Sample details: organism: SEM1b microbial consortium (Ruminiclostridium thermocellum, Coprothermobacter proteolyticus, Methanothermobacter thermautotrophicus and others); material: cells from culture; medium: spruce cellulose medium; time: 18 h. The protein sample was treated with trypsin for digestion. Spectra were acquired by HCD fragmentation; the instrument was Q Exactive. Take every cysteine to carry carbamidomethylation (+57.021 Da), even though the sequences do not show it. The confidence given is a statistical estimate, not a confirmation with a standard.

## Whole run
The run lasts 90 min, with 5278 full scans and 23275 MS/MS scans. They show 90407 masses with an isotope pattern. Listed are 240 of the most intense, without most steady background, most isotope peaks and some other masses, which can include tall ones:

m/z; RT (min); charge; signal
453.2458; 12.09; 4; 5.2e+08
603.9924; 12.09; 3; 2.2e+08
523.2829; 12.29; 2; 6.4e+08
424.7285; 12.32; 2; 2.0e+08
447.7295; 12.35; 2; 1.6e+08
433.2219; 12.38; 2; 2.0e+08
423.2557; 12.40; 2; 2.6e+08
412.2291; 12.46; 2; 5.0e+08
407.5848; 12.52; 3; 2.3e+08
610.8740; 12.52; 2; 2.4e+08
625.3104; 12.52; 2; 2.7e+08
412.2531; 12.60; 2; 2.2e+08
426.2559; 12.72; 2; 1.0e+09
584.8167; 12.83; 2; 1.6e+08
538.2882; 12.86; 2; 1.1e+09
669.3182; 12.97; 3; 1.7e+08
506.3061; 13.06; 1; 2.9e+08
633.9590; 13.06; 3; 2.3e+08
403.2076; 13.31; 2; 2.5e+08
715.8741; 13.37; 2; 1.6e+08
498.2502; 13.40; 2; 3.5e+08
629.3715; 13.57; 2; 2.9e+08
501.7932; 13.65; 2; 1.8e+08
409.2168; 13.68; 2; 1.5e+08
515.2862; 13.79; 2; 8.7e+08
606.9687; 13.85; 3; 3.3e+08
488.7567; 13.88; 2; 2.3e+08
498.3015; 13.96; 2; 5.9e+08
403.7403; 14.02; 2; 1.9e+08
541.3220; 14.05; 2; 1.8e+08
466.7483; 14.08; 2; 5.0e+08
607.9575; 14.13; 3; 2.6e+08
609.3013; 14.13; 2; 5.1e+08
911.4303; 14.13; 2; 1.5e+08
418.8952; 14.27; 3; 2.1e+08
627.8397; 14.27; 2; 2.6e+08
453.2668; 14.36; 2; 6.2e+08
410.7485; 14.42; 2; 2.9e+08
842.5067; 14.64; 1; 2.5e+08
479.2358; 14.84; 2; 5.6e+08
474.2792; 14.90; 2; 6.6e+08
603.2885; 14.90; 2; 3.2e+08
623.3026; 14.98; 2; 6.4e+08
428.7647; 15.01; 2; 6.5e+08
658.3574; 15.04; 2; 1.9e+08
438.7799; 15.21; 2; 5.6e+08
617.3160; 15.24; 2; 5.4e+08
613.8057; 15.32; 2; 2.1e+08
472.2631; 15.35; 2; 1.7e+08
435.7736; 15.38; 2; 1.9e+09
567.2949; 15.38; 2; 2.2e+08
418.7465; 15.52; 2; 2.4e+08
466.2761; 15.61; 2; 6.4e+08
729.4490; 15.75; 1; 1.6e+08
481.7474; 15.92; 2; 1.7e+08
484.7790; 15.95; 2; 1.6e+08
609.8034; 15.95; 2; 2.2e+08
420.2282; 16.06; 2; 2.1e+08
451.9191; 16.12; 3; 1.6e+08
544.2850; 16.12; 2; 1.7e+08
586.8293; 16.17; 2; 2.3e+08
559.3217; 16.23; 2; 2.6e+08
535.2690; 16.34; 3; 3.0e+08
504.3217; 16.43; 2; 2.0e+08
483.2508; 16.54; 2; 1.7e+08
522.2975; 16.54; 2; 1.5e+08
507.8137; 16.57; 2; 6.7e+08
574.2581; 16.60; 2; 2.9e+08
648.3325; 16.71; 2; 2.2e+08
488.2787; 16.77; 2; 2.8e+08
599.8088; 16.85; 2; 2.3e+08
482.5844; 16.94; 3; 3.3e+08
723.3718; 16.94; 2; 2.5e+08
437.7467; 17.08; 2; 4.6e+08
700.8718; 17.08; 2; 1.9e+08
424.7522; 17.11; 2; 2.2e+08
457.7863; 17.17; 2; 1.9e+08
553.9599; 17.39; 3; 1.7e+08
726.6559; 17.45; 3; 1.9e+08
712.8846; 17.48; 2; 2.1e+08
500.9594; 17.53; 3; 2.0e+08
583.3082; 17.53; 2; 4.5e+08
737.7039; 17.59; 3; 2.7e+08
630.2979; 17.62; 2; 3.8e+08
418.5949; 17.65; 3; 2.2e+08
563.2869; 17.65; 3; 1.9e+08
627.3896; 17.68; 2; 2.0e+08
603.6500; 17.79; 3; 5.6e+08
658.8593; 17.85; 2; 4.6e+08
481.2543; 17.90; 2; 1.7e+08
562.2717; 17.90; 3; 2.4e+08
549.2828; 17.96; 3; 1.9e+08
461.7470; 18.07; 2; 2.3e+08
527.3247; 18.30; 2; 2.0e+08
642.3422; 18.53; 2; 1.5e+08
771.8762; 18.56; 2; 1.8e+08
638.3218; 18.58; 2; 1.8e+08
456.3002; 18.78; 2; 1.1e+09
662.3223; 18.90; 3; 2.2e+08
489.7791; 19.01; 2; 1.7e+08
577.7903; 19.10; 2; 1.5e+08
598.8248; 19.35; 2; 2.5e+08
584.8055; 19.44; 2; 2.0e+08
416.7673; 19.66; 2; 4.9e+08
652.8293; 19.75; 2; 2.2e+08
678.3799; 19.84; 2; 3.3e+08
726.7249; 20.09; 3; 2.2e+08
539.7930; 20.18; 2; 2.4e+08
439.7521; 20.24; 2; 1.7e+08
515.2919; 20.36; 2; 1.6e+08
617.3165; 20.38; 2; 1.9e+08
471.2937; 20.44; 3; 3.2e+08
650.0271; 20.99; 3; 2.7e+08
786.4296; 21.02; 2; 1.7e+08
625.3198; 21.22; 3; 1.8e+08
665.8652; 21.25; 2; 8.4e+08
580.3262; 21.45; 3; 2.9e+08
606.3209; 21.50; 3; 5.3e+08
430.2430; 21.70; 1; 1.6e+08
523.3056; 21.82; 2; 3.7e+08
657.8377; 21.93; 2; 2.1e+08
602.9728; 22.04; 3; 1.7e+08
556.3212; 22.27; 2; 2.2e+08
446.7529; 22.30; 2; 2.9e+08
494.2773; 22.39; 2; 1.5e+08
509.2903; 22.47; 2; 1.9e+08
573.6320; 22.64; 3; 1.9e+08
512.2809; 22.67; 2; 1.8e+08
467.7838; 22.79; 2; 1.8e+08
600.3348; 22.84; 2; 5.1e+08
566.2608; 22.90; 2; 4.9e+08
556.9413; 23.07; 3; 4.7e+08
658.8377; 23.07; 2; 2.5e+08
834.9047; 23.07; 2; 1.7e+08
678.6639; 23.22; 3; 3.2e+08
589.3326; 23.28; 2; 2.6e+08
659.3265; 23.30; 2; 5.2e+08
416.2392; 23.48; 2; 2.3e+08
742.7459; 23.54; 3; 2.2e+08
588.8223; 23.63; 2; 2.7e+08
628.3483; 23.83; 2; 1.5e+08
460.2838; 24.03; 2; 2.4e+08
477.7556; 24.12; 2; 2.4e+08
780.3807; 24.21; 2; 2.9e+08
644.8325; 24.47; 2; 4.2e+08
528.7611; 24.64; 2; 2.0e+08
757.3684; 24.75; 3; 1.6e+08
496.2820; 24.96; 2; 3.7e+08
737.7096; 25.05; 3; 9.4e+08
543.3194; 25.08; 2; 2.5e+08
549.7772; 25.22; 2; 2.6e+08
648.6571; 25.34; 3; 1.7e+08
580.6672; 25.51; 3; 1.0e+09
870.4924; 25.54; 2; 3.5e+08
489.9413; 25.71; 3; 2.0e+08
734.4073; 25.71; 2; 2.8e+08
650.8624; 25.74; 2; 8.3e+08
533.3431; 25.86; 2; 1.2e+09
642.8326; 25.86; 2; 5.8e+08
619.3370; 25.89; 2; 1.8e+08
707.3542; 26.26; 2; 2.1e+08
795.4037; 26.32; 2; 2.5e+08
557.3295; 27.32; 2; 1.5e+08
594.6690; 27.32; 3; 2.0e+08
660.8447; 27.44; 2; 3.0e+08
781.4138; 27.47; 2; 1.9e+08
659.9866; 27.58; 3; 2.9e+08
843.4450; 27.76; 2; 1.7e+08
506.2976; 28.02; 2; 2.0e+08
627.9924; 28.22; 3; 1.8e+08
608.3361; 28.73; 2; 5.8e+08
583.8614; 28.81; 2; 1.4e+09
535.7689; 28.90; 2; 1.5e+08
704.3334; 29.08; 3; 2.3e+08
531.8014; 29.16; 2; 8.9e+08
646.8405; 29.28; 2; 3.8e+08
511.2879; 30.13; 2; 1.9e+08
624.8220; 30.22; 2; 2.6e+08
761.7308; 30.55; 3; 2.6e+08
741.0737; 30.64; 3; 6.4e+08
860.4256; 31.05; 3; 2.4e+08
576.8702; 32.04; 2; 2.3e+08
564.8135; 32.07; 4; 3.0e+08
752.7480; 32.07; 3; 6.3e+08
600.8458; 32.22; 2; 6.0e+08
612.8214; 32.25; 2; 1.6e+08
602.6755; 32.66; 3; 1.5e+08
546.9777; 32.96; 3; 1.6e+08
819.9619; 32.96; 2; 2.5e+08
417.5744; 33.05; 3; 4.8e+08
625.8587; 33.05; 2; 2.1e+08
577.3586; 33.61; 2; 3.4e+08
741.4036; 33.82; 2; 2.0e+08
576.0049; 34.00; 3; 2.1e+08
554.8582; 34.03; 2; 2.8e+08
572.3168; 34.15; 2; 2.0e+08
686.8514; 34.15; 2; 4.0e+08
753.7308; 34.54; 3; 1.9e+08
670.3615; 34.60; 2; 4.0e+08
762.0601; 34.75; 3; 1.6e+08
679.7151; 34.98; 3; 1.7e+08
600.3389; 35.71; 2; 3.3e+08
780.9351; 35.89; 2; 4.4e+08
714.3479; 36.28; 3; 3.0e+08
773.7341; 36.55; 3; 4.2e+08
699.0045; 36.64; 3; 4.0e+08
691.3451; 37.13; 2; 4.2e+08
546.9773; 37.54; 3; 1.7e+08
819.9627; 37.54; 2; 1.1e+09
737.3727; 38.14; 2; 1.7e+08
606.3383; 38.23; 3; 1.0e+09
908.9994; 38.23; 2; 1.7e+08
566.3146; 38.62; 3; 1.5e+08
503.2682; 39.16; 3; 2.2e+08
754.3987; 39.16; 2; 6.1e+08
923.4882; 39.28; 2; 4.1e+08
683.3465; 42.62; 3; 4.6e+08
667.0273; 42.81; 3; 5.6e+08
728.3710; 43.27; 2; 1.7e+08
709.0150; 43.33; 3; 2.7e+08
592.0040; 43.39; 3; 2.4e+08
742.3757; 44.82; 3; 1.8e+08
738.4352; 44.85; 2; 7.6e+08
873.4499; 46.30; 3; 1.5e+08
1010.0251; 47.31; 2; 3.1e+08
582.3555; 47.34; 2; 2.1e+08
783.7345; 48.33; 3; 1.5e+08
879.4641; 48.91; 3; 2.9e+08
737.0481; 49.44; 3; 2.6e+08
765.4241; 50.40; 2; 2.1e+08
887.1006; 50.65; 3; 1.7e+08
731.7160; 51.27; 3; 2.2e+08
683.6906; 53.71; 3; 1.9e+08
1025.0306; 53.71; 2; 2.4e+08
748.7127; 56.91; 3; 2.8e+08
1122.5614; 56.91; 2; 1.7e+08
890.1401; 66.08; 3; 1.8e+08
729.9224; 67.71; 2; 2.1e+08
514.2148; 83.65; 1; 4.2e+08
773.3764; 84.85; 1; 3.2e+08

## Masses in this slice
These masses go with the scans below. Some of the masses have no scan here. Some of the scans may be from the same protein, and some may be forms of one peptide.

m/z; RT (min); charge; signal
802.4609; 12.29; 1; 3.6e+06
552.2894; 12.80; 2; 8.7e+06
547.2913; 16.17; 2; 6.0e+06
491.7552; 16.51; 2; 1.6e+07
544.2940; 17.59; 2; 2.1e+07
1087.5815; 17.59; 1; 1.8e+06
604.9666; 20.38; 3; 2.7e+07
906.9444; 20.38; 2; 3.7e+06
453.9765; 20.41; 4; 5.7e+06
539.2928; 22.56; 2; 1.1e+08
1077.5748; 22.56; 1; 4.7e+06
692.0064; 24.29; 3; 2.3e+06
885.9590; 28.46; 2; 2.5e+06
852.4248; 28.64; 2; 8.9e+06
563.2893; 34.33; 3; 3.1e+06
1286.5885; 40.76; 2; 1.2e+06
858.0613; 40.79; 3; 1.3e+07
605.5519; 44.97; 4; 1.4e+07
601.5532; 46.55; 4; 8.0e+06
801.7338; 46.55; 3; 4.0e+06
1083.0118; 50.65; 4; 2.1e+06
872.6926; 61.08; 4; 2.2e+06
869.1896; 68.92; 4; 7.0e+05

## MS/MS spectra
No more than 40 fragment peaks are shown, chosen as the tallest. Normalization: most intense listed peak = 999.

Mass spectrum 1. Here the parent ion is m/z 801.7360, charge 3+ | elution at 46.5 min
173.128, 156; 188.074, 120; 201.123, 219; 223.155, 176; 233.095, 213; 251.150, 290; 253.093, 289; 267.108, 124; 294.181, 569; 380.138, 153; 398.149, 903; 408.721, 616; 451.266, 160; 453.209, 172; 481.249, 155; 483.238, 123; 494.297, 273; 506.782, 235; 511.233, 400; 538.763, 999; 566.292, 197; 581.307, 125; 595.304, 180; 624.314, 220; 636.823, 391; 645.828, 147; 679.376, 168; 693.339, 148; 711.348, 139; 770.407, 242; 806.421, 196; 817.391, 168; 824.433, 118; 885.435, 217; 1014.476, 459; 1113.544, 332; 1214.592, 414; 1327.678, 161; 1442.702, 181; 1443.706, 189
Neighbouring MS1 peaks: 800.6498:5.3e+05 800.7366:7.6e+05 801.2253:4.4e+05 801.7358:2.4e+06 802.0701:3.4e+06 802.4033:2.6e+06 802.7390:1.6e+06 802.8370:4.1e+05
Hits: {"MEHLISLHDLTVEDFESIFK": "99%"}
Source protein: Ornithine carbamoyltransferase (Cthe_1869, A3DGL1, Acetivibrio thermocellus)
Annotated peaks: 173.128 is internal IS-CO, 201.123 is internal IS, 223.155 is internal HL-CO, 233.095 is a2+, 251.150 is internal HL, 253.093 is internal HD, 267.108 is internal EH, 294.181 is y2+, 380.138 is b3-H2O+, 398.149 is b3+, 451.266 is internal HLIS, 453.209 is internal SLHD, 481.249 is b8++, 483.238 is a4+, 494.297 is y4+, 511.233 is b4+, 538.763 is b9++, 595.304 is b10++, 624.314 is b5+, 636.823 is b11-H2O++, 645.828 is b11++, 693.339 is b6-H2O+, 711.348 is b6+, 770.407 is y6+, 806.421 is b7-H2O+, 817.391 is b14++, 824.433 is b7+, 885.435 is y7+, 1014.476 is y8+, 1113.544 is y9+, 1214.592 is y10+, 1327.678 is y11+, 1442.702 is y12+, 1443.706 is y12+ M+1

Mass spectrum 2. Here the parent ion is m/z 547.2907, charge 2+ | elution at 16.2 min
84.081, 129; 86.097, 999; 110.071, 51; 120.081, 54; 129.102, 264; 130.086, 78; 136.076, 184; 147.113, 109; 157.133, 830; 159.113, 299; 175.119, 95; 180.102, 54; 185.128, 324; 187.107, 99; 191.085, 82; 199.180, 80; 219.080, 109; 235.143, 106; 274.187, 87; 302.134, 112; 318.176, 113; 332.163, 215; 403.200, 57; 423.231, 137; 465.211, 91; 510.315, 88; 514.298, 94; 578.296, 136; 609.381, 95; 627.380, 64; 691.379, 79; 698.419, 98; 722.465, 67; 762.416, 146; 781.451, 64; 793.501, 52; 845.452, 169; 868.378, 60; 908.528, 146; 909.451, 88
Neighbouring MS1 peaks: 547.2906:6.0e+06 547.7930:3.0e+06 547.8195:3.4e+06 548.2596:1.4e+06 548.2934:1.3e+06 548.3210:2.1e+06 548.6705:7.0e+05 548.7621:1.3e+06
Hits: {"AIM(ox)ALLM(ox)GNK": "99%"}
Source protein: Ornithine carbamoyltransferase (Cthe_1869, A3DGL1, Acetivibrio thermocellus)
Annotated peaks: 84.081 is imm K-NH3, 86.097 is imm L/I, 129.102 is y1-H2O+, 130.086 is y1-NH3+, 147.113 is y1+, 157.133 is a2+, 185.128 is b2+, 191.085 is internal M(ox)A-CO, 219.080 is internal M(ox)A, 318.176 is y3+, 332.163 is b3+, 403.200 is b4+, 465.211 is y4+, 514.298 is y5-CH4SO+, 578.296 is y5+, 627.380 is y6-CH4SO+, 691.379 is y6+, 698.419 is y7-CH4SO+, 762.416 is y7+, 845.452 is y8-CH4SO+, 909.451 is y8+

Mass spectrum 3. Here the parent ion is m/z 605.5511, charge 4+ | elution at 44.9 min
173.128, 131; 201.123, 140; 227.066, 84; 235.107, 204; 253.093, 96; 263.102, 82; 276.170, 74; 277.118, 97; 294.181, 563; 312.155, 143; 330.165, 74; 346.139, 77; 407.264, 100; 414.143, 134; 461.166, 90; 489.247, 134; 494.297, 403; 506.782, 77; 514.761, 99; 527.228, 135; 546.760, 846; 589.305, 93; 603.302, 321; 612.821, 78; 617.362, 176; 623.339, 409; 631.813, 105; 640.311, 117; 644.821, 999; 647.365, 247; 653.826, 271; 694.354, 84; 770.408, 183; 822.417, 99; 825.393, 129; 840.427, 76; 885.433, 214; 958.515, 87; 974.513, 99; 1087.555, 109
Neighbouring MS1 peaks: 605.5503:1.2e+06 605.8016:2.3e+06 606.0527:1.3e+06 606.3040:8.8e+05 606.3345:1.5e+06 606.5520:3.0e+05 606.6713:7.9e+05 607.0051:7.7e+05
Against scan 1, the neutral mass is about 15.99 Da heavier. The peaks in common include that scan's y2+, y4+, y6+ and y7+. Moved by the same mass, divided by the ion's charge: that scan's b3+ to 414.143, b4+ to 527.228, b5+ to 640.311, b7+ to 840.427, b8++ to 489.247.
Hits: {"M(ox)EHLISLHDLTVEDFESIFK": "99%"}
Source protein: Ornithine carbamoyltransferase (Cthe_1869, A3DGL1, Acetivibrio thermocellus)
Annotated peaks: 173.128 is internal IS-CO, 201.123 is internal IS, 235.107 is internal DF-CO, 253.093 is internal HD, 263.102 is internal DF, 276.170 is y2-H2O+, 277.118 is internal FE, 294.181 is y2+, 312.155 is internal DLT-H2O, 330.165 is internal DLT, 407.264 is y3+, 414.143 is b3+, 489.247 is b8++, 494.297 is y4+, 527.228 is b4+, 546.760 is b9++, 603.302 is b10++, 623.339 is y5+, 640.311 is b5+, 644.821 is b11-H2O++, 653.826 is b11++, 694.354 is b12-H2O++, 770.408 is y6+, 822.417 is b7-H2O+, 825.393 is b14++, 840.427 is b7+, 885.433 is y7+
Another precursor seems to contribute: VFRPFPVDELAQALSK, charge 3, m/z 606.34; its peaks: 617.362 is y6+, 647.365 is b5+, 958.515 is b8+, 974.513 is y9+, 1087.555 is b9+

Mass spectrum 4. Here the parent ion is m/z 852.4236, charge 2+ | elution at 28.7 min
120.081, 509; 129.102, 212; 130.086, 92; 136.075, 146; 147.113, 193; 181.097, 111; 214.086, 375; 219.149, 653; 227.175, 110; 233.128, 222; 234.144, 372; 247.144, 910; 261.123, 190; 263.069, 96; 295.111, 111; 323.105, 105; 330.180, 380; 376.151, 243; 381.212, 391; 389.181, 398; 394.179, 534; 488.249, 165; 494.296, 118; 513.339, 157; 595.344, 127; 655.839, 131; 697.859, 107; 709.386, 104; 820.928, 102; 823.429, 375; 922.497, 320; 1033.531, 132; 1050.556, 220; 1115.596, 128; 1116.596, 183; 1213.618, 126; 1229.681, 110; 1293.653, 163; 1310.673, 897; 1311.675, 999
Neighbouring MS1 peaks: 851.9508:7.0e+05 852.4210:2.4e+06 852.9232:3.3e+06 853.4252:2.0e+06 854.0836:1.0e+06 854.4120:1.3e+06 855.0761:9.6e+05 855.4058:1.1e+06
Hits: {"VFM(ox)PYQVNNTLFSK": "99%"}
Source protein: Ornithine carbamoyltransferase (Cthe_1869, A3DGL1, Acetivibrio thermocellus)
Annotated peaks: 120.081 is imm F, 129.102 is y1-H2O+, 130.086 is y1-NH3+, 136.075 is imm Y, 147.113 is y1+, 219.149 is a2+, 233.128 is internal PY-CO, 234.144 is y2+, 247.144 is b2+, 261.123 is internal PY, 295.111 is internal FM(ox), 330.180 is b3-CH4SO+, 381.212 is y3+, 389.181 is internal PYQ, 394.179 is b3+, 488.249 is internal PYQV, 494.296 is y4+, 595.344 is y5+, 655.839 is y11++, 709.386 is y6+, 823.429 is y7+, 922.497 is y8+, 1033.531 is y9-NH3+, 1050.556 is y9+, 1213.618 is y10+, 1293.653 is y11-NH3+, 1310.673 is y11+, 1311.675 is y11+ M+1

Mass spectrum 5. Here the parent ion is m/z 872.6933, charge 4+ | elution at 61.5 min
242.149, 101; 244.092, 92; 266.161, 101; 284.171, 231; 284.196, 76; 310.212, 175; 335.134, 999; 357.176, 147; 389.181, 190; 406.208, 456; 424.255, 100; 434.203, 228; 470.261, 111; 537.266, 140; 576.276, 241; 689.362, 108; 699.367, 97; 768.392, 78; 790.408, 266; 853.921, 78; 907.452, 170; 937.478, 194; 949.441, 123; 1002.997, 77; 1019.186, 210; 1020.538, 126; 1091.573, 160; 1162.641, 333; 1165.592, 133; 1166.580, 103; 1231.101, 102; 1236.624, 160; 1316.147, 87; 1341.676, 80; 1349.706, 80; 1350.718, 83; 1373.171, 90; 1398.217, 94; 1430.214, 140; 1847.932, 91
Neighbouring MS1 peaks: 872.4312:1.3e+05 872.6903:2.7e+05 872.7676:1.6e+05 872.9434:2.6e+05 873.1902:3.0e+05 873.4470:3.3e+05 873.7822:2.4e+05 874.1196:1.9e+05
Hits: {"YGNVPVINGLTDLM(ox)HPCQILADLFTIYEHK": "99%"}
Source protein: Ornithine carbamoyltransferase (Cthe_1869, A3DGL1, Acetivibrio thermocellus)
Annotated peaks: 242.149 is internal QI, 266.161 is y2-H2O+, 284.171 is y2+, 310.212 is internal PVI, 335.134 is b3+, 406.208 is a4+, 424.255 is internal PVIN, 434.203 is b4+, 576.276 is y4+, 689.362 is y5+, 790.408 is y6+, 937.478 is y7+, 949.441 is b17++, 1165.592 is y9+, 1231.101 is y20++, 1236.624 is y10+, 1316.147 is y22++, 1349.706 is y11+, 1350.718 is y11+ M+1, 1373.171 is y23++, 1847.932 is y15+

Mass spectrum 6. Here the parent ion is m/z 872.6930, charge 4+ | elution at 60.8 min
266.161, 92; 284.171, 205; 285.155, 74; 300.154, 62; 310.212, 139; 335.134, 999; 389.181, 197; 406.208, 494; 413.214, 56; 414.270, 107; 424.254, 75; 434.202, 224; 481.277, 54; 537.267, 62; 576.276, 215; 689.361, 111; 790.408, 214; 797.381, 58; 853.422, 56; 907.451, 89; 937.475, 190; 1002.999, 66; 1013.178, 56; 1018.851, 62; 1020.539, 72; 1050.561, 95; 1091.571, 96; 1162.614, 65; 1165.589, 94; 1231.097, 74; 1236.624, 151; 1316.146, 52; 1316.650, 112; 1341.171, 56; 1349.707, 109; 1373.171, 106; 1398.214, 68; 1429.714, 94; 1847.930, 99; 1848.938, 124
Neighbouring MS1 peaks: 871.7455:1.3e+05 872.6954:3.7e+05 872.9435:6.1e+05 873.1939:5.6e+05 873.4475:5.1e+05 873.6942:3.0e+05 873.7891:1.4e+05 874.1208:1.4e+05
The same precursor as scan 5. Shared peaks include that scan's y7+, y9+, y10+, y11+, y15+, y20++, y22++ and y23++.
Hits: {"YGNVPVINGLTDLM(ox)HPCQILADLFTIYEHK": "99%"}
Source protein: Ornithine carbamoyltransferase (Cthe_1869, A3DGL1, Acetivibrio thermocellus)
Annotated peaks: 266.161 is y2-H2O+, 284.171 is y2+, 285.155 is internal ING, 300.154 is internal LAD, 310.212 is internal PVI, 335.134 is b3+, 406.208 is a4+, 413.214 is y3+, 424.254 is internal PVIN, 434.202 is b4+, 481.277 is internal PVING, 576.276 is y4+, 689.361 is y5+, 790.408 is y6+, 937.475 is y7+, 1018.851 is y26+++, 1050.561 is y8+, 1165.589 is y9+, 1231.097 is y20++, 1236.624 is y10+, 1316.146 is y22++, 1316.650 is y22++ M+1, 1341.171 is y23-CH4SO++, 1349.707 is y11+, 1373.171 is y23++, 1429.714 is y24++, 1847.930 is y15+, 1848.938 is y15+ M+1

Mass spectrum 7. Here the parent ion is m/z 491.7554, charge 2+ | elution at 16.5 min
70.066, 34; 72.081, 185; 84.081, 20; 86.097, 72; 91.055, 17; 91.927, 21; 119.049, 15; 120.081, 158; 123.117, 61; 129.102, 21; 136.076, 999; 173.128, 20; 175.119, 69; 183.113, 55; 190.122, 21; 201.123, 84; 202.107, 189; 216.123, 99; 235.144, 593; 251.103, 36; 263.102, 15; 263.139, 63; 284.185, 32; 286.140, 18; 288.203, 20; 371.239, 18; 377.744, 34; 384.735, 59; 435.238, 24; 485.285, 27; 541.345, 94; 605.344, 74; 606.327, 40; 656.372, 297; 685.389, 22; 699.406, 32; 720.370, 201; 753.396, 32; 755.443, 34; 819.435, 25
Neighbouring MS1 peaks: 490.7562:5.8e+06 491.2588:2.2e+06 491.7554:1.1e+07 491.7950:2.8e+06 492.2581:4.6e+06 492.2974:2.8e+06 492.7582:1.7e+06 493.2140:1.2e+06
Hits: {"YVDGIM(ox)IR": "99%"}
Source protein: Ornithine carbamoyltransferase (Cthe_1869, A3DGL1, Acetivibrio thermocellus)
Annotated peaks: 72.081 is imm V, 86.097 is imm L/I, 136.076 is imm Y, 175.119 is y1+, 235.144 is a2+, 263.139 is b2+, 286.140 is internal DGI, 288.203 is y2+, 371.239 is y3-CH4SO+, 435.238 is y3+, 541.345 is y5-CH4SO+, 605.344 is y5+, 656.372 is y6-CH4SO+, 720.370 is y6+, 755.443 is y7-CH4SO+, 819.435 is y7+

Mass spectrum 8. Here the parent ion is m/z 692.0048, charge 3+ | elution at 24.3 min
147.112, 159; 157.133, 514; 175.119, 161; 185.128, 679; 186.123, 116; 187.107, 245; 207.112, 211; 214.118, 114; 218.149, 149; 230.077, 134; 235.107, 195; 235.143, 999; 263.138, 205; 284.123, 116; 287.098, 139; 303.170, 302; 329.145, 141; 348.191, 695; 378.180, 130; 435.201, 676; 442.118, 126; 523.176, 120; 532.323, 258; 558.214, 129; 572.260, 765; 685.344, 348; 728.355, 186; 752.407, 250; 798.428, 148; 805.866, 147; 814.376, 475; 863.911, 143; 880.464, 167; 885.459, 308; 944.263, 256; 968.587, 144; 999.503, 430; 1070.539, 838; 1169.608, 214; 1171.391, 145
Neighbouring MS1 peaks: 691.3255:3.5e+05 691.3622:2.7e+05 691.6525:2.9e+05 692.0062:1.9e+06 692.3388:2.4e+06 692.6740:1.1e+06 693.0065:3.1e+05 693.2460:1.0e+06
Hits: {"LAYVGDGN(deam)NVANSLLHGCAK": "50%", "LAYVGDGNN(deam)VANSLLHGCAK": "50%"}
The peaks do not settle the modification site.
Source protein: Ornithine carbamoyltransferase (Cthe_1869, A3DGL1, Acetivibrio thermocellus)
Annotated peaks (best match): 147.112 is y1+, 157.133 is a2+, 185.128 is b2+, 186.123 is internal NV-CO, 207.112 is internal AY-CO, 214.118 is internal NV, 218.149 is y2+, 230.077 is internal N(deam)N, 235.107 is internal AY, 235.143 is internal YV-CO, 263.138 is internal YV, 287.098 is internal GN(deam)N, 329.145 is internal N(deam)NV, 348.191 is b3+, 378.180 is y3+, 435.201 is y4+, 572.260 is y5+, 685.344 is y6+, 728.355 is y14++, 798.428 is y7+, 805.866 is y16-NH3++, 814.376 is y16++, 863.911 is y17++, 885.459 is y8+, 999.503 is y9+, 1070.539 is y10+, 1169.608 is y11+

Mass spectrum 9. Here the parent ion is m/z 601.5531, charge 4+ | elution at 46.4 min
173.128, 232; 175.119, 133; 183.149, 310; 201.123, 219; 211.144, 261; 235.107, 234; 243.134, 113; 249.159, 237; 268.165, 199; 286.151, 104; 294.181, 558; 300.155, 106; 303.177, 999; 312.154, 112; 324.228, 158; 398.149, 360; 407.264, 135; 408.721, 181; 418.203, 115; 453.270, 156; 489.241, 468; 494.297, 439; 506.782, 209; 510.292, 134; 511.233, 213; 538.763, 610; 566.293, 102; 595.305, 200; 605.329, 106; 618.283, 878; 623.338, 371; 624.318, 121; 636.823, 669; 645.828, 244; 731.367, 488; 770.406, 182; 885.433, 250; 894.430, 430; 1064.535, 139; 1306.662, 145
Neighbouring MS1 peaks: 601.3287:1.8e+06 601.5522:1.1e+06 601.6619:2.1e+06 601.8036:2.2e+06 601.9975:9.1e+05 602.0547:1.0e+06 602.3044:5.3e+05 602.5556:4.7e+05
The same neutral mass as scan 1, at another charge and at about the same time. Shared peaks include that scan's b5+, b9++, b10++, b11++, y2+, y4+, y6+ and y7+.
Hits: {"MEHLISLHDLTVEDFESIFK": "99%"}
Source protein: Ornithine carbamoyltransferase (Cthe_1869, A3DGL1, Acetivibrio thermocellus)
Annotated peaks: 294.181 is y2+, 398.149 is b3+, 407.264 is y3+, 494.297 is y4+, 511.233 is b4+, 538.763 is b9++, 595.305 is b10++, 605.329 is y5-H2O+, 623.338 is y5+, 624.318 is b5+, 636.823 is b11-H2O++, 645.828 is b11++, 770.406 is y6+, 885.433 is y7+

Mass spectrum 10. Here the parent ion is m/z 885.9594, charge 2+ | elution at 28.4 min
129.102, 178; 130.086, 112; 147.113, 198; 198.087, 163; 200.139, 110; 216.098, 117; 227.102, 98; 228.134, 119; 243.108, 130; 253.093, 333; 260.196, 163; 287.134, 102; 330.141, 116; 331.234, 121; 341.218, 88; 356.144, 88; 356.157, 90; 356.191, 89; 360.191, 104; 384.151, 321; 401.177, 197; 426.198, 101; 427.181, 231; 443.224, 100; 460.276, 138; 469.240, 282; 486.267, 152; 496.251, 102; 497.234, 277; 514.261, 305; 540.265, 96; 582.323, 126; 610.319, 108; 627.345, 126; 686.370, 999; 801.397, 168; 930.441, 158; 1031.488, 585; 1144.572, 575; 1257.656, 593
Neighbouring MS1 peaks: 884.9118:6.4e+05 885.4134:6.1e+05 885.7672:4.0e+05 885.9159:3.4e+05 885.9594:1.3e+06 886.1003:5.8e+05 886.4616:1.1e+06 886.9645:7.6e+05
Hits: {"ASGANILLTEDPEEAIK": "99%"}
Source protein: Ornithine carbamoyltransferase (Cthe_1869, A3DGL1, Acetivibrio thermocellus)
Annotated peaks: 129.102 is y1-H2O+, 130.086 is y1-NH3+, 147.113 is y1+, 198.087 is b3-H2O+, 200.139 is internal NI-CO, 216.098 is b3+, 227.102 is internal PE, 228.134 is internal NI, 243.108 is internal GAN, 260.196 is y2+, 287.134 is b4+, 330.141 is internal SGAN, 331.234 is y3+, 341.218 is internal NIL, 356.144 is internal PEE, 356.191 is internal GANI, 384.151 is b5-NH3+, 401.177 is b5+, 427.181 is internal PEEA, 460.276 is y4+, 486.267 is a6+, 496.251 is b6-H2O+, 497.234 is b6-NH3+, 514.261 is b6+, 540.265 is internal PEEAI, 610.319 is b7-NH3+, 627.345 is b7+, 686.370 is y6+, 801.397 is y7+, 930.441 is y8+, 1031.488 is y9+, 1144.572 is y10+, 1257.656 is y11+

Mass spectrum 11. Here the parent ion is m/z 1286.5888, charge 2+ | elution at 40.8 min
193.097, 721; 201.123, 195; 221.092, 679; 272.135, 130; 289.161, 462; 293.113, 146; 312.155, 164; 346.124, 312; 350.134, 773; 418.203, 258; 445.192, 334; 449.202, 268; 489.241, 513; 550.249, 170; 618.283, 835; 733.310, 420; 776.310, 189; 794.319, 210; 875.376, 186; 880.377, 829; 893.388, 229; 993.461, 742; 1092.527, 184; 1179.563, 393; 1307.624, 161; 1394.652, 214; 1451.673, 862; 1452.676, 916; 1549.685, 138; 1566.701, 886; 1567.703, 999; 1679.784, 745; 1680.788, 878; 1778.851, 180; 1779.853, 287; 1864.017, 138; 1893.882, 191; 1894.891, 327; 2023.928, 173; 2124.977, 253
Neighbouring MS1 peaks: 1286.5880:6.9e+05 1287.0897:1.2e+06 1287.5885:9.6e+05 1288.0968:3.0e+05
Hits: {"GYEVTEDVIDGSQSVIFDEAENR": "99%"}
Source protein: Ornithine carbamoyltransferase (Cthe_1869, A3DGL1, Acetivibrio thermocellus)
Annotated peaks: 193.097 is a2+, 201.123 is internal VT, 221.092 is b2+, 272.135 is y2-NH3+, 289.161 is y2+, 293.113 is internal YE, 346.124 is internal TED, 350.134 is b3+, 418.203 is y3+, 445.192 is internal VTED, 449.202 is b4+, 489.241 is y4+, 550.249 is b5+, 618.283 is y5+, 733.310 is y6+, 776.310 is b7-H2O+, 794.319 is b7+, 875.376 is b8-H2O+, 880.377 is y7+, 893.388 is b8+, 993.461 is y8+, 1092.527 is y9+, 1179.563 is y10+, 1307.624 is y11+, 1394.652 is y12+, 1451.673 is y13+, 1452.676 is y13+ M+1, 1549.685 is y14-NH3+, 1566.701 is y14+, 1567.703 is y14+ M+1, 1679.784 is y15+, 1680.788 is y15+ M+1, 1778.851 is y16+, 1779.853 is y16+ M+1, 1893.882 is y17+, 1894.891 is y17+ M+1

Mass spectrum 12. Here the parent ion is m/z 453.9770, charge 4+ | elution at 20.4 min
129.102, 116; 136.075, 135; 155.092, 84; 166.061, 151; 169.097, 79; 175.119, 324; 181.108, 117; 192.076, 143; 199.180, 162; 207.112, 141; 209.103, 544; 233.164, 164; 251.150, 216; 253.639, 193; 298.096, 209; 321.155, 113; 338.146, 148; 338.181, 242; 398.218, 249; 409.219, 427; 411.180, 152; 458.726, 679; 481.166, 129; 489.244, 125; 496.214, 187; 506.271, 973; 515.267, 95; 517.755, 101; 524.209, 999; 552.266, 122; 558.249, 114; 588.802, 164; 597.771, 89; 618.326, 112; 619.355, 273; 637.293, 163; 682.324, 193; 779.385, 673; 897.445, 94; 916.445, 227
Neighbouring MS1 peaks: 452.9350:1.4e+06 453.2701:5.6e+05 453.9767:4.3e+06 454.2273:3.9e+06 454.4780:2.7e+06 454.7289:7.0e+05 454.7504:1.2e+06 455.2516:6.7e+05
Hits: {"AHEDAIFLHCLPAYR": "99%"}
Source protein: Ornithine carbamoyltransferase (Cthe_1869, A3DGL1, Acetivibrio thermocellus)
Annotated peaks: 136.075 is imm Y, 169.097 is internal PA, 175.119 is y1+, 181.108 is a2+, 209.103 is b2+, 251.150 is internal LH, 253.639 is y4++, 298.096 is internal HC, 321.155 is y2-NH3+, 338.146 is b3+, 338.181 is y2+, 398.218 is internal FLH, 409.219 is y3+, 411.180 is internal LHC, 458.726 is y7++, 489.244 is y4-NH3+, 496.214 is a5+, 506.271 is y4+, 515.267 is y8++, 517.755 is b9++, 524.209 is b5+, 558.249 is internal FLHC, 588.802 is y9++, 597.771 is b10++, 619.355 is y5+, 637.293 is b6+, 779.385 is y6+, 897.445 is b8+, 916.445 is y7+

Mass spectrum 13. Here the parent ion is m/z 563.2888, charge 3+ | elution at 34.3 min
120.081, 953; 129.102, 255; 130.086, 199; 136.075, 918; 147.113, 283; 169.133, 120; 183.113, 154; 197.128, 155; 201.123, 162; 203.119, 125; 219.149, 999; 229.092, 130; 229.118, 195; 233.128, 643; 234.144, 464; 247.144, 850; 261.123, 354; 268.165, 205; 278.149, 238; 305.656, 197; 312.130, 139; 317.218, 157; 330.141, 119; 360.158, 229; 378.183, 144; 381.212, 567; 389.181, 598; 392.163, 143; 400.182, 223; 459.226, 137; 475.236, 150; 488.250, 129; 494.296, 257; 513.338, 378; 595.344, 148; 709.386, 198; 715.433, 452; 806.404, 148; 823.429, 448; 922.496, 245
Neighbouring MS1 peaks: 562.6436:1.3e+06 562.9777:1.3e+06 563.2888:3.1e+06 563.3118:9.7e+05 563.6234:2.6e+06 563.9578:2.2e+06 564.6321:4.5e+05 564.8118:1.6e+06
Relative to scan 4, the neutral mass is about 15.99 Da lighter. Shared peaks include that scan's y1+, y2+, y3+, y4+, y5+, y6+, y7+ and y8+. Moved by the same mass: scan 4's b3+ to 378.183.
Hits: {"VFMPYQVNNTLFSK": "99%"}
Source protein: Ornithine carbamoyltransferase (Cthe_1869, A3DGL1, Acetivibrio thermocellus)
Annotated peaks: 120.081 is imm F, 129.102 is y1-H2O+, 130.086 is y1-NH3+, 136.075 is imm Y, 147.113 is y1+, 219.149 is a2+, 229.092 is internal NN, 233.128 is internal PY-CO, 234.144 is y2+, 247.144 is b2+, 261.123 is internal PY, 312.130 is internal NNT-H2O, 330.141 is internal NNT, 378.183 is b3+, 381.212 is y3+, 389.181 is internal PYQ, 392.163 is internal MPY, 475.236 is b4+, 488.250 is internal PYQV, 494.296 is y4+, 595.344 is y5+, 709.386 is y6+, 806.404 is y7-NH3+, 823.429 is y7+, 922.496 is y8+

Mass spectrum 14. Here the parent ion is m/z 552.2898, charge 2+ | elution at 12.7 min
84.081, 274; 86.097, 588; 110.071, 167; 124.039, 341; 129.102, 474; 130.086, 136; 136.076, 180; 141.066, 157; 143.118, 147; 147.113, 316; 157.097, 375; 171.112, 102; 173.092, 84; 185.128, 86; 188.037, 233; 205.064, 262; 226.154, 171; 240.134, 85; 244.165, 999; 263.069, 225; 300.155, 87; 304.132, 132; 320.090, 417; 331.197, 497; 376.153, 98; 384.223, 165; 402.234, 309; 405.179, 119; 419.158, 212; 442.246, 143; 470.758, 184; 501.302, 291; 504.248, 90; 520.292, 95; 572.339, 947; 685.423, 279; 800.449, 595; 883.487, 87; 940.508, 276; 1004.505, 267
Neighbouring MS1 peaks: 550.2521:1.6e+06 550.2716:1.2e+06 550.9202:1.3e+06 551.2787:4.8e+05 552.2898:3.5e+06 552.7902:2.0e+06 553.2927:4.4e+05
Hits: {"VGM(ox)DIAVASPK": "99%"}
Source protein: Ornithine carbamoyltransferase (Cthe_1869, A3DGL1, Acetivibrio thermocellus)
Annotated peaks: 84.081 is imm K-NH3, 86.097 is imm L/I, 129.102 is a2+, 130.086 is y1-NH3+, 143.118 is internal AV-CO, 147.113 is y1+, 157.097 is b2+, 171.112 is internal AV, 185.128 is internal IA, 205.064 is internal GM(ox), 226.154 is y2-H2O+, 240.134 is b3-CH4SO+, 244.165 is y2+, 263.069 is internal M(ox)D, 300.155 is internal DIA, 304.132 is b3+, 320.090 is internal GM(ox)D, 331.197 is y3+, 376.153 is internal M(ox)DI, 384.223 is y4-H2O+, 402.234 is y4+, 419.158 is b4+, 501.302 is y5+, 520.292 is precursor-CH4SO++, 572.339 is y6+, 685.423 is y7+, 800.449 is y8+, 883.487 is y9-CH4SO+, 940.508 is y10-CH4SO+, 1004.505 is y10+

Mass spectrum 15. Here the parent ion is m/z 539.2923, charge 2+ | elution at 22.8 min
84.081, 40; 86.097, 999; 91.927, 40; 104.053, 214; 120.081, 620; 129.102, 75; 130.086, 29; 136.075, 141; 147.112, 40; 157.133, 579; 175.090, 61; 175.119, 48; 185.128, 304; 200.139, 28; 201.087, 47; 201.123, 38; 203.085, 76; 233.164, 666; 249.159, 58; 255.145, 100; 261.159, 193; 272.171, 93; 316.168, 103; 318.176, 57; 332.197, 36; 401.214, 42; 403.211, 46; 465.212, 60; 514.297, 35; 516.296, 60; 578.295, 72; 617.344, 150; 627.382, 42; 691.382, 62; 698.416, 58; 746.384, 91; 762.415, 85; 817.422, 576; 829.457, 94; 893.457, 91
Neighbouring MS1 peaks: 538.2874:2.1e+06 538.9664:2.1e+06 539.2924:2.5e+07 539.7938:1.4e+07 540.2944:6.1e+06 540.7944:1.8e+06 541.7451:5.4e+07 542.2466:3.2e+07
Compared with scan 2, the neutral mass is about 16.00 Da lighter. Recurring here: scan 2's b2+, y1+, y3+, y4+, y5+, y6+ and y7+. Shifted by that mass: that scan's b3+ to 316.168, y8+ to 893.457.
Hits: {"AIMALLM(ox)GNK": "99%"}
Source protein: Ornithine carbamoyltransferase (Cthe_1869, A3DGL1, Acetivibrio thermocellus)
Annotated peaks: 84.081 is imm K-NH3, 86.097 is imm L/I, 104.053 is imm M, 129.102 is y1-H2O+, 130.086 is y1-NH3+, 147.112 is y1+, 157.133 is a2+, 175.090 is internal MA-CO, 185.128 is b2+, 203.085 is internal MA, 316.168 is b3+, 318.176 is y3+, 401.214 is y4-CH4SO+, 465.212 is y4+, 514.297 is y5-CH4SO+, 578.295 is y5+, 627.382 is y6-CH4SO+, 691.382 is y6+, 698.416 is y7-CH4SO+, 762.415 is y7+, 817.422 is b8+, 829.457 is y8-CH4SO+, 893.457 is y8+

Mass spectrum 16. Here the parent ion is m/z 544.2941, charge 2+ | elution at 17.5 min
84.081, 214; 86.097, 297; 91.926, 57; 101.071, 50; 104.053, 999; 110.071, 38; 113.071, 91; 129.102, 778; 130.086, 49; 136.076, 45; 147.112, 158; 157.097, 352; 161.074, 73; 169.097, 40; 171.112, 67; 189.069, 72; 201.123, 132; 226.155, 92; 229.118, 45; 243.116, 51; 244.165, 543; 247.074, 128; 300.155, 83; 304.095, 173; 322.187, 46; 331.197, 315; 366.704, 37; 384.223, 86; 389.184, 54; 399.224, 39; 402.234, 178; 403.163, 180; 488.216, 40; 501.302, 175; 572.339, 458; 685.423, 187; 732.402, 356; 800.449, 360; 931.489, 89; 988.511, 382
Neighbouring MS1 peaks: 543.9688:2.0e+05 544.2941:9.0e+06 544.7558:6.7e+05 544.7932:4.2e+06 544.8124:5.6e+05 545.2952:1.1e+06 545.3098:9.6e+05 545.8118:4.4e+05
Compared with scan 14, the neutral mass is about 15.99 Da lighter. The peaks in common include that scan's y1+, y2+, y3+, y4+, y5+, y6+, y7+ and y8+. Shifted by that mass: scan 14's b4+ to 403.163, y10+ to 988.511.
Hits: {"VGMDIAVASPK": "99%"}
Source protein: Ornithine carbamoyltransferase (Cthe_1869, A3DGL1, Acetivibrio thermocellus)
Annotated peaks: 84.081 is imm K-NH3, 86.097 is imm L/I, 104.053 is imm M, 129.102 is a2+, 130.086 is y1-NH3+, 147.112 is y1+, 157.097 is b2+, 161.074 is internal GM-CO, 171.112 is internal AV, 189.069 is internal GM, 201.123 is internal DI-CO, 226.155 is y2-H2O+, 229.118 is internal DI, 244.165 is y2+, 247.074 is internal MD, 300.155 is internal DIA, 304.095 is internal GMD, 331.197 is y3+, 384.223 is y4-H2O+, 399.224 is internal DIAV, 402.234 is y4+, 403.163 is b4+, 501.302 is y5+, 572.339 is y6+, 685.423 is y7+, 800.449 is y8+, 931.489 is y9+, 988.511 is y10+

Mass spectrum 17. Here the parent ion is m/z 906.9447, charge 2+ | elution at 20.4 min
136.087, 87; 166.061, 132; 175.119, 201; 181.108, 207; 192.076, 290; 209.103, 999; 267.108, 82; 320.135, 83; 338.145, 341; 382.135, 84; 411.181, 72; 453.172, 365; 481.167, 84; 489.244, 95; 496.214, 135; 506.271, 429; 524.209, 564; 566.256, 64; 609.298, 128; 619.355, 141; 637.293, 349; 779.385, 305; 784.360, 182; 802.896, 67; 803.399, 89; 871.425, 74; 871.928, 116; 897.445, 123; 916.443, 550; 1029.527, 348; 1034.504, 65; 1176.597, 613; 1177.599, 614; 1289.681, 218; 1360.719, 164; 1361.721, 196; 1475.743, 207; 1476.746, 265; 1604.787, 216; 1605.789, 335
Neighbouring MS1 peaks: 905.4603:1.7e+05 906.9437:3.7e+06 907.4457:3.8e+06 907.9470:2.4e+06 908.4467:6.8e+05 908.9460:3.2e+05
The same neutral mass as scan 12, in a different charge state and at about the same time. Shared peaks include that scan's b5+, b6+, b8+, y1+, y4+, y5+, y6+ and y7+.
Hits: {"AHEDAIFLHCLPAYR": "99%"}
Source protein: Ornithine carbamoyltransferase (Cthe_1869, A3DGL1, Acetivibrio thermocellus)
Annotated peaks: 175.119 is y1+, 181.108 is a2+, 209.103 is b2+, 267.108 is internal HE, 320.135 is b3-H2O+, 338.145 is b3+, 382.135 is internal HED, 411.181 is internal LHC, 453.172 is b4+, 489.244 is y4-NH3+, 496.214 is a5+, 506.271 is y4+, 524.209 is b5+, 609.298 is a6+, 619.355 is y5+, 637.293 is b6+, 779.385 is y6+, 784.360 is b7+, 802.896 is y13++, 803.399 is y13++ M+1, 871.425 is y14++, 871.928 is y14++ M+1, 897.445 is b8+, 916.443 is y7+, 1029.527 is y8+, 1034.504 is b9+, 1176.597 is y9+, 1177.599 is y9+ M+1, 1289.681 is y10+, 1360.719 is y11+, 1361.721 is y11+ M+1, 1475.743 is y12+, 1476.746 is y12+ M+1, 1604.787 is y13+, 1605.789 is y13+ M+1

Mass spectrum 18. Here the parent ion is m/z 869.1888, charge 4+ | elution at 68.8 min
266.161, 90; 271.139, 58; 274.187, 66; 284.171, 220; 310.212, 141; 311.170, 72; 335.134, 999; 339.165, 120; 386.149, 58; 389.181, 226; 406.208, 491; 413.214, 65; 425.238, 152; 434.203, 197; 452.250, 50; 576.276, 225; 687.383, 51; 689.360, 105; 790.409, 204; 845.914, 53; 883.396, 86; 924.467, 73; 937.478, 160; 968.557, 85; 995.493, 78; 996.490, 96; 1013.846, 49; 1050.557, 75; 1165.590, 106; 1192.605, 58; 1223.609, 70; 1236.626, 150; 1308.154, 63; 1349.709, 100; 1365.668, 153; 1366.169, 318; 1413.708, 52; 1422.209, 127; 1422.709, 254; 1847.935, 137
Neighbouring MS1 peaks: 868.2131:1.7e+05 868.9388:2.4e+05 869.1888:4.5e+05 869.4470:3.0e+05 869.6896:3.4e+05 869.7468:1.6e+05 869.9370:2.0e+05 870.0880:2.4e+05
Hits: {"YGNVPVIN(deam)GLTDLMHPCQILADLFTIYEHK selected as M+1": "90%"}
Source protein: Ornithine carbamoyltransferase (Cthe_1869, A3DGL1, Acetivibrio thermocellus)
Annotated peaks: 266.161 is y2-H2O+, 271.139 is internal GNV, 284.171 is y2+, 310.212 is internal PVI, 311.170 is internal NVP, 335.134 is b3+, 386.149 is internal PCQ, 406.208 is a4+, 413.214 is y3+, 425.238 is internal PVIN(deam), 434.203 is b4+, 576.276 is y4+, 689.360 is y5+, 790.409 is y6+, 924.467 is y15++, 937.478 is y7+, 1013.846 is y26+++, 1050.557 is y8+, 1165.590 is y9+, 1236.626 is y10+, 1308.154 is y22++, 1349.709 is y11+, 1365.668 is y23++, 1366.169 is y23++ M+1, 1422.209 is y24++, 1422.709 is y24++ M+1, 1847.935 is y15+

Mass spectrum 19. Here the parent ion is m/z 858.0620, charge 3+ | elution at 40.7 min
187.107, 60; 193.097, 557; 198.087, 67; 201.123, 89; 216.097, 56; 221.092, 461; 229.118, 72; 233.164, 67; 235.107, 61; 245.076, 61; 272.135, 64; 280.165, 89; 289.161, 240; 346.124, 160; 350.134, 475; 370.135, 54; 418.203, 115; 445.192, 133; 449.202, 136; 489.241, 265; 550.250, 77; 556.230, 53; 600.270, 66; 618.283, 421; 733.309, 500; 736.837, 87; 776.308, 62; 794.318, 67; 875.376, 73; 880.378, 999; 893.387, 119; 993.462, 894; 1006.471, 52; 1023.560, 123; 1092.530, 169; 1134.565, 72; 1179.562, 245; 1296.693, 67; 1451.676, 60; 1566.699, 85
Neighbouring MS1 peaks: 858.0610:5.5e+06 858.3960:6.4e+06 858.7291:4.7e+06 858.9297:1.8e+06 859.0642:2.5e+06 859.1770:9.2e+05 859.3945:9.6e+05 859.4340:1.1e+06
Same neutral mass as scan 11, at another charge and at about the same time. The peaks in common include that scan's y5+, y6+, y7+, y8+, y9+, y10+, y13+ and y14+.
Hits: {"GYEVTEDVIDGSQSVIFDEAENR": "99%"}
Source protein: Ornithine carbamoyltransferase (Cthe_1869, A3DGL1, Acetivibrio thermocellus)
Annotated peaks: 187.107 is internal SV, 193.097 is a2+, 198.087 is internal SQ-H2O, 201.123 is internal VT, 216.097 is internal SQ, 221.092 is b2+, 229.118 is internal EV, 245.076 is internal ED, 272.135 is y2-NH3+, 289.161 is y2+, 346.124 is internal TED, 350.134 is b3+, 418.203 is y3+, 445.192 is internal VTED, 449.202 is b4+, 489.241 is y4+, 550.250 is b5+, 600.270 is y5-H2O+, 618.283 is y5+, 733.309 is y6+, 776.308 is b7-H2O+, 794.318 is b7+, 875.376 is b8-H2O+, 880.378 is y7+, 893.387 is b8+, 993.462 is y8+, 1006.471 is b9+, 1092.530 is y9+, 1179.562 is y10+, 1451.676 is y13+, 1566.699 is y14+

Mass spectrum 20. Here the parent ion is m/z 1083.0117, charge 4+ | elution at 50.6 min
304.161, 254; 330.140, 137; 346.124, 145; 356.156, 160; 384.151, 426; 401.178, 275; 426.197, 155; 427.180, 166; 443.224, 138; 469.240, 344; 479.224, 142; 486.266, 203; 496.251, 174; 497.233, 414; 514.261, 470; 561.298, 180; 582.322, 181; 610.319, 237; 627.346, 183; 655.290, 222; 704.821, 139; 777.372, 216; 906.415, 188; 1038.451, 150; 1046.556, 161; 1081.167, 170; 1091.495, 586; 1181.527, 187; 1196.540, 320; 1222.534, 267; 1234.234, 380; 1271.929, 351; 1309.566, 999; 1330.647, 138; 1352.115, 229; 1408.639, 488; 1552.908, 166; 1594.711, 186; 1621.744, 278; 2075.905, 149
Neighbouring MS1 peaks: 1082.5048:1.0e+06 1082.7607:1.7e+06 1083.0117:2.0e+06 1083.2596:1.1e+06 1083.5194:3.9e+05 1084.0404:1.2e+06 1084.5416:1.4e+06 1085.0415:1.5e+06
Hits: {"ASGANILLTEDPEEAIKDADVVYTDTWVSMGQESEKEER selected as M+3": "90%"}
Source protein: Ornithine carbamoyltransferase (Cthe_1869, A3DGL1, Acetivibrio thermocellus)
Annotated peaks: 304.161 is y2+, 330.140 is internal SGAN, 346.124 is internal TED, 384.151 is b5-NH3+, 401.178 is b5+, 427.180 is internal PEEA, 486.266 is a6+, 496.251 is b6-H2O+, 497.233 is b6-NH3+, 514.261 is b6+, 561.298 is y4+, 610.319 is b7-NH3+, 627.346 is b7+, 655.290 is y11++, 704.821 is y12++, 777.372 is y6+, 906.415 is y7+, 1081.167 is y28+++, 1091.495 is y9+, 1222.534 is y10+, 1309.566 is y11+, 1408.639 is y12+, 1594.711 is y13+

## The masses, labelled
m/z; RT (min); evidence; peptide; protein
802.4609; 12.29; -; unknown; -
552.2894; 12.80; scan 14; VGM(ox)DIAVASPK; Ornithine carbamoyltransferase (A3DGL1)
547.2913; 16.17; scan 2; AIM(ox)ALLM(ox)GNK; Ornithine carbamoyltransferase (A3DGL1)
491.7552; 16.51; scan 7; YVDGIM(ox)IR; Ornithine carbamoyltransferase (A3DGL1)
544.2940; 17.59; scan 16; VGMDIAVASPK; Ornithine carbamoyltransferase (A3DGL1)
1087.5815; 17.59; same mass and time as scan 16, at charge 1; VGMDIAVASPK; Ornithine carbamoyltransferase (A3DGL1)
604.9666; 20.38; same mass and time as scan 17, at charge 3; AHEDAIFLHCLPAYR; Ornithine carbamoyltransferase (A3DGL1)
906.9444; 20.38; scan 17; AHEDAIFLHCLPAYR; Ornithine carbamoyltransferase (A3DGL1)
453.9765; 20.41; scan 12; AHEDAIFLHCLPAYR; Ornithine carbamoyltransferase (A3DGL1)
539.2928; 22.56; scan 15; AIMALLM(ox)GNK; Ornithine carbamoyltransferase (A3DGL1)
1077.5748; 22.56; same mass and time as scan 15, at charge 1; AIMALLM(ox)GNK; Ornithine carbamoyltransferase (A3DGL1)
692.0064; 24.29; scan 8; LAYVGDGN(deam)NVANSLLHGCAK (site uncertain); Ornithine carbamoyltransferase (A3DGL1)
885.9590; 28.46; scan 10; ASGANILLTEDPEEAIK; Ornithine carbamoyltransferase (A3DGL1)
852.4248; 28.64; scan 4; VFM(ox)PYQVNNTLFSK; Ornithine carbamoyltransferase (A3DGL1)
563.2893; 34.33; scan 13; VFMPYQVNNTLFSK; Ornithine carbamoyltransferase (A3DGL1)
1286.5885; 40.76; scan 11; GYEVTEDVIDGSQSVIFDEAENR; Ornithine carbamoyltransferase (A3DGL1)
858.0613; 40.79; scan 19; GYEVTEDVIDGSQSVIFDEAENR; Ornithine carbamoyltransferase (A3DGL1)
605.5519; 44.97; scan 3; M(ox)EHLISLHDLTVEDFESIFK; Ornithine carbamoyltransferase (A3DGL1)
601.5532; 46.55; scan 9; MEHLISLHDLTVEDFESIFK; Ornithine carbamoyltransferase (A3DGL1)
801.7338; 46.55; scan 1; MEHLISLHDLTVEDFESIFK; Ornithine carbamoyltransferase (A3DGL1)
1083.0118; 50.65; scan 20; ASGANILLTEDPEEAIKDADVVYTDTWVSMGQESEKEER selected as M+3; Ornithine carbamoyltransferase (A3DGL1)
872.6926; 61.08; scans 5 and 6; YGNVPVINGLTDLM(ox)HPCQILADLFTIYEHK; Ornithine carbamoyltransferase (A3DGL1)
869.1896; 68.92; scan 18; YGNVPVIN(deam)GLTDLMHPCQILADLFTIYEHK selected as M+1; Ornithine carbamoyltransferase (A3DGL1)

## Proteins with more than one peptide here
- Scans 1, 2, 3, 4, 5, 6, 7, 8, 9, 10, 11, 12, 13, 14, 15, 16, 17, 18, 19 and 20: 11 peptides of Ornithine carbamoyltransferase (Cthe_1869, A3DGL1, Acetivibrio thermocellus). These scans cover residues 1-20, 95-102, 115-144, 152-182, 200-238, 241-292 and 298-307 of its 307 residues.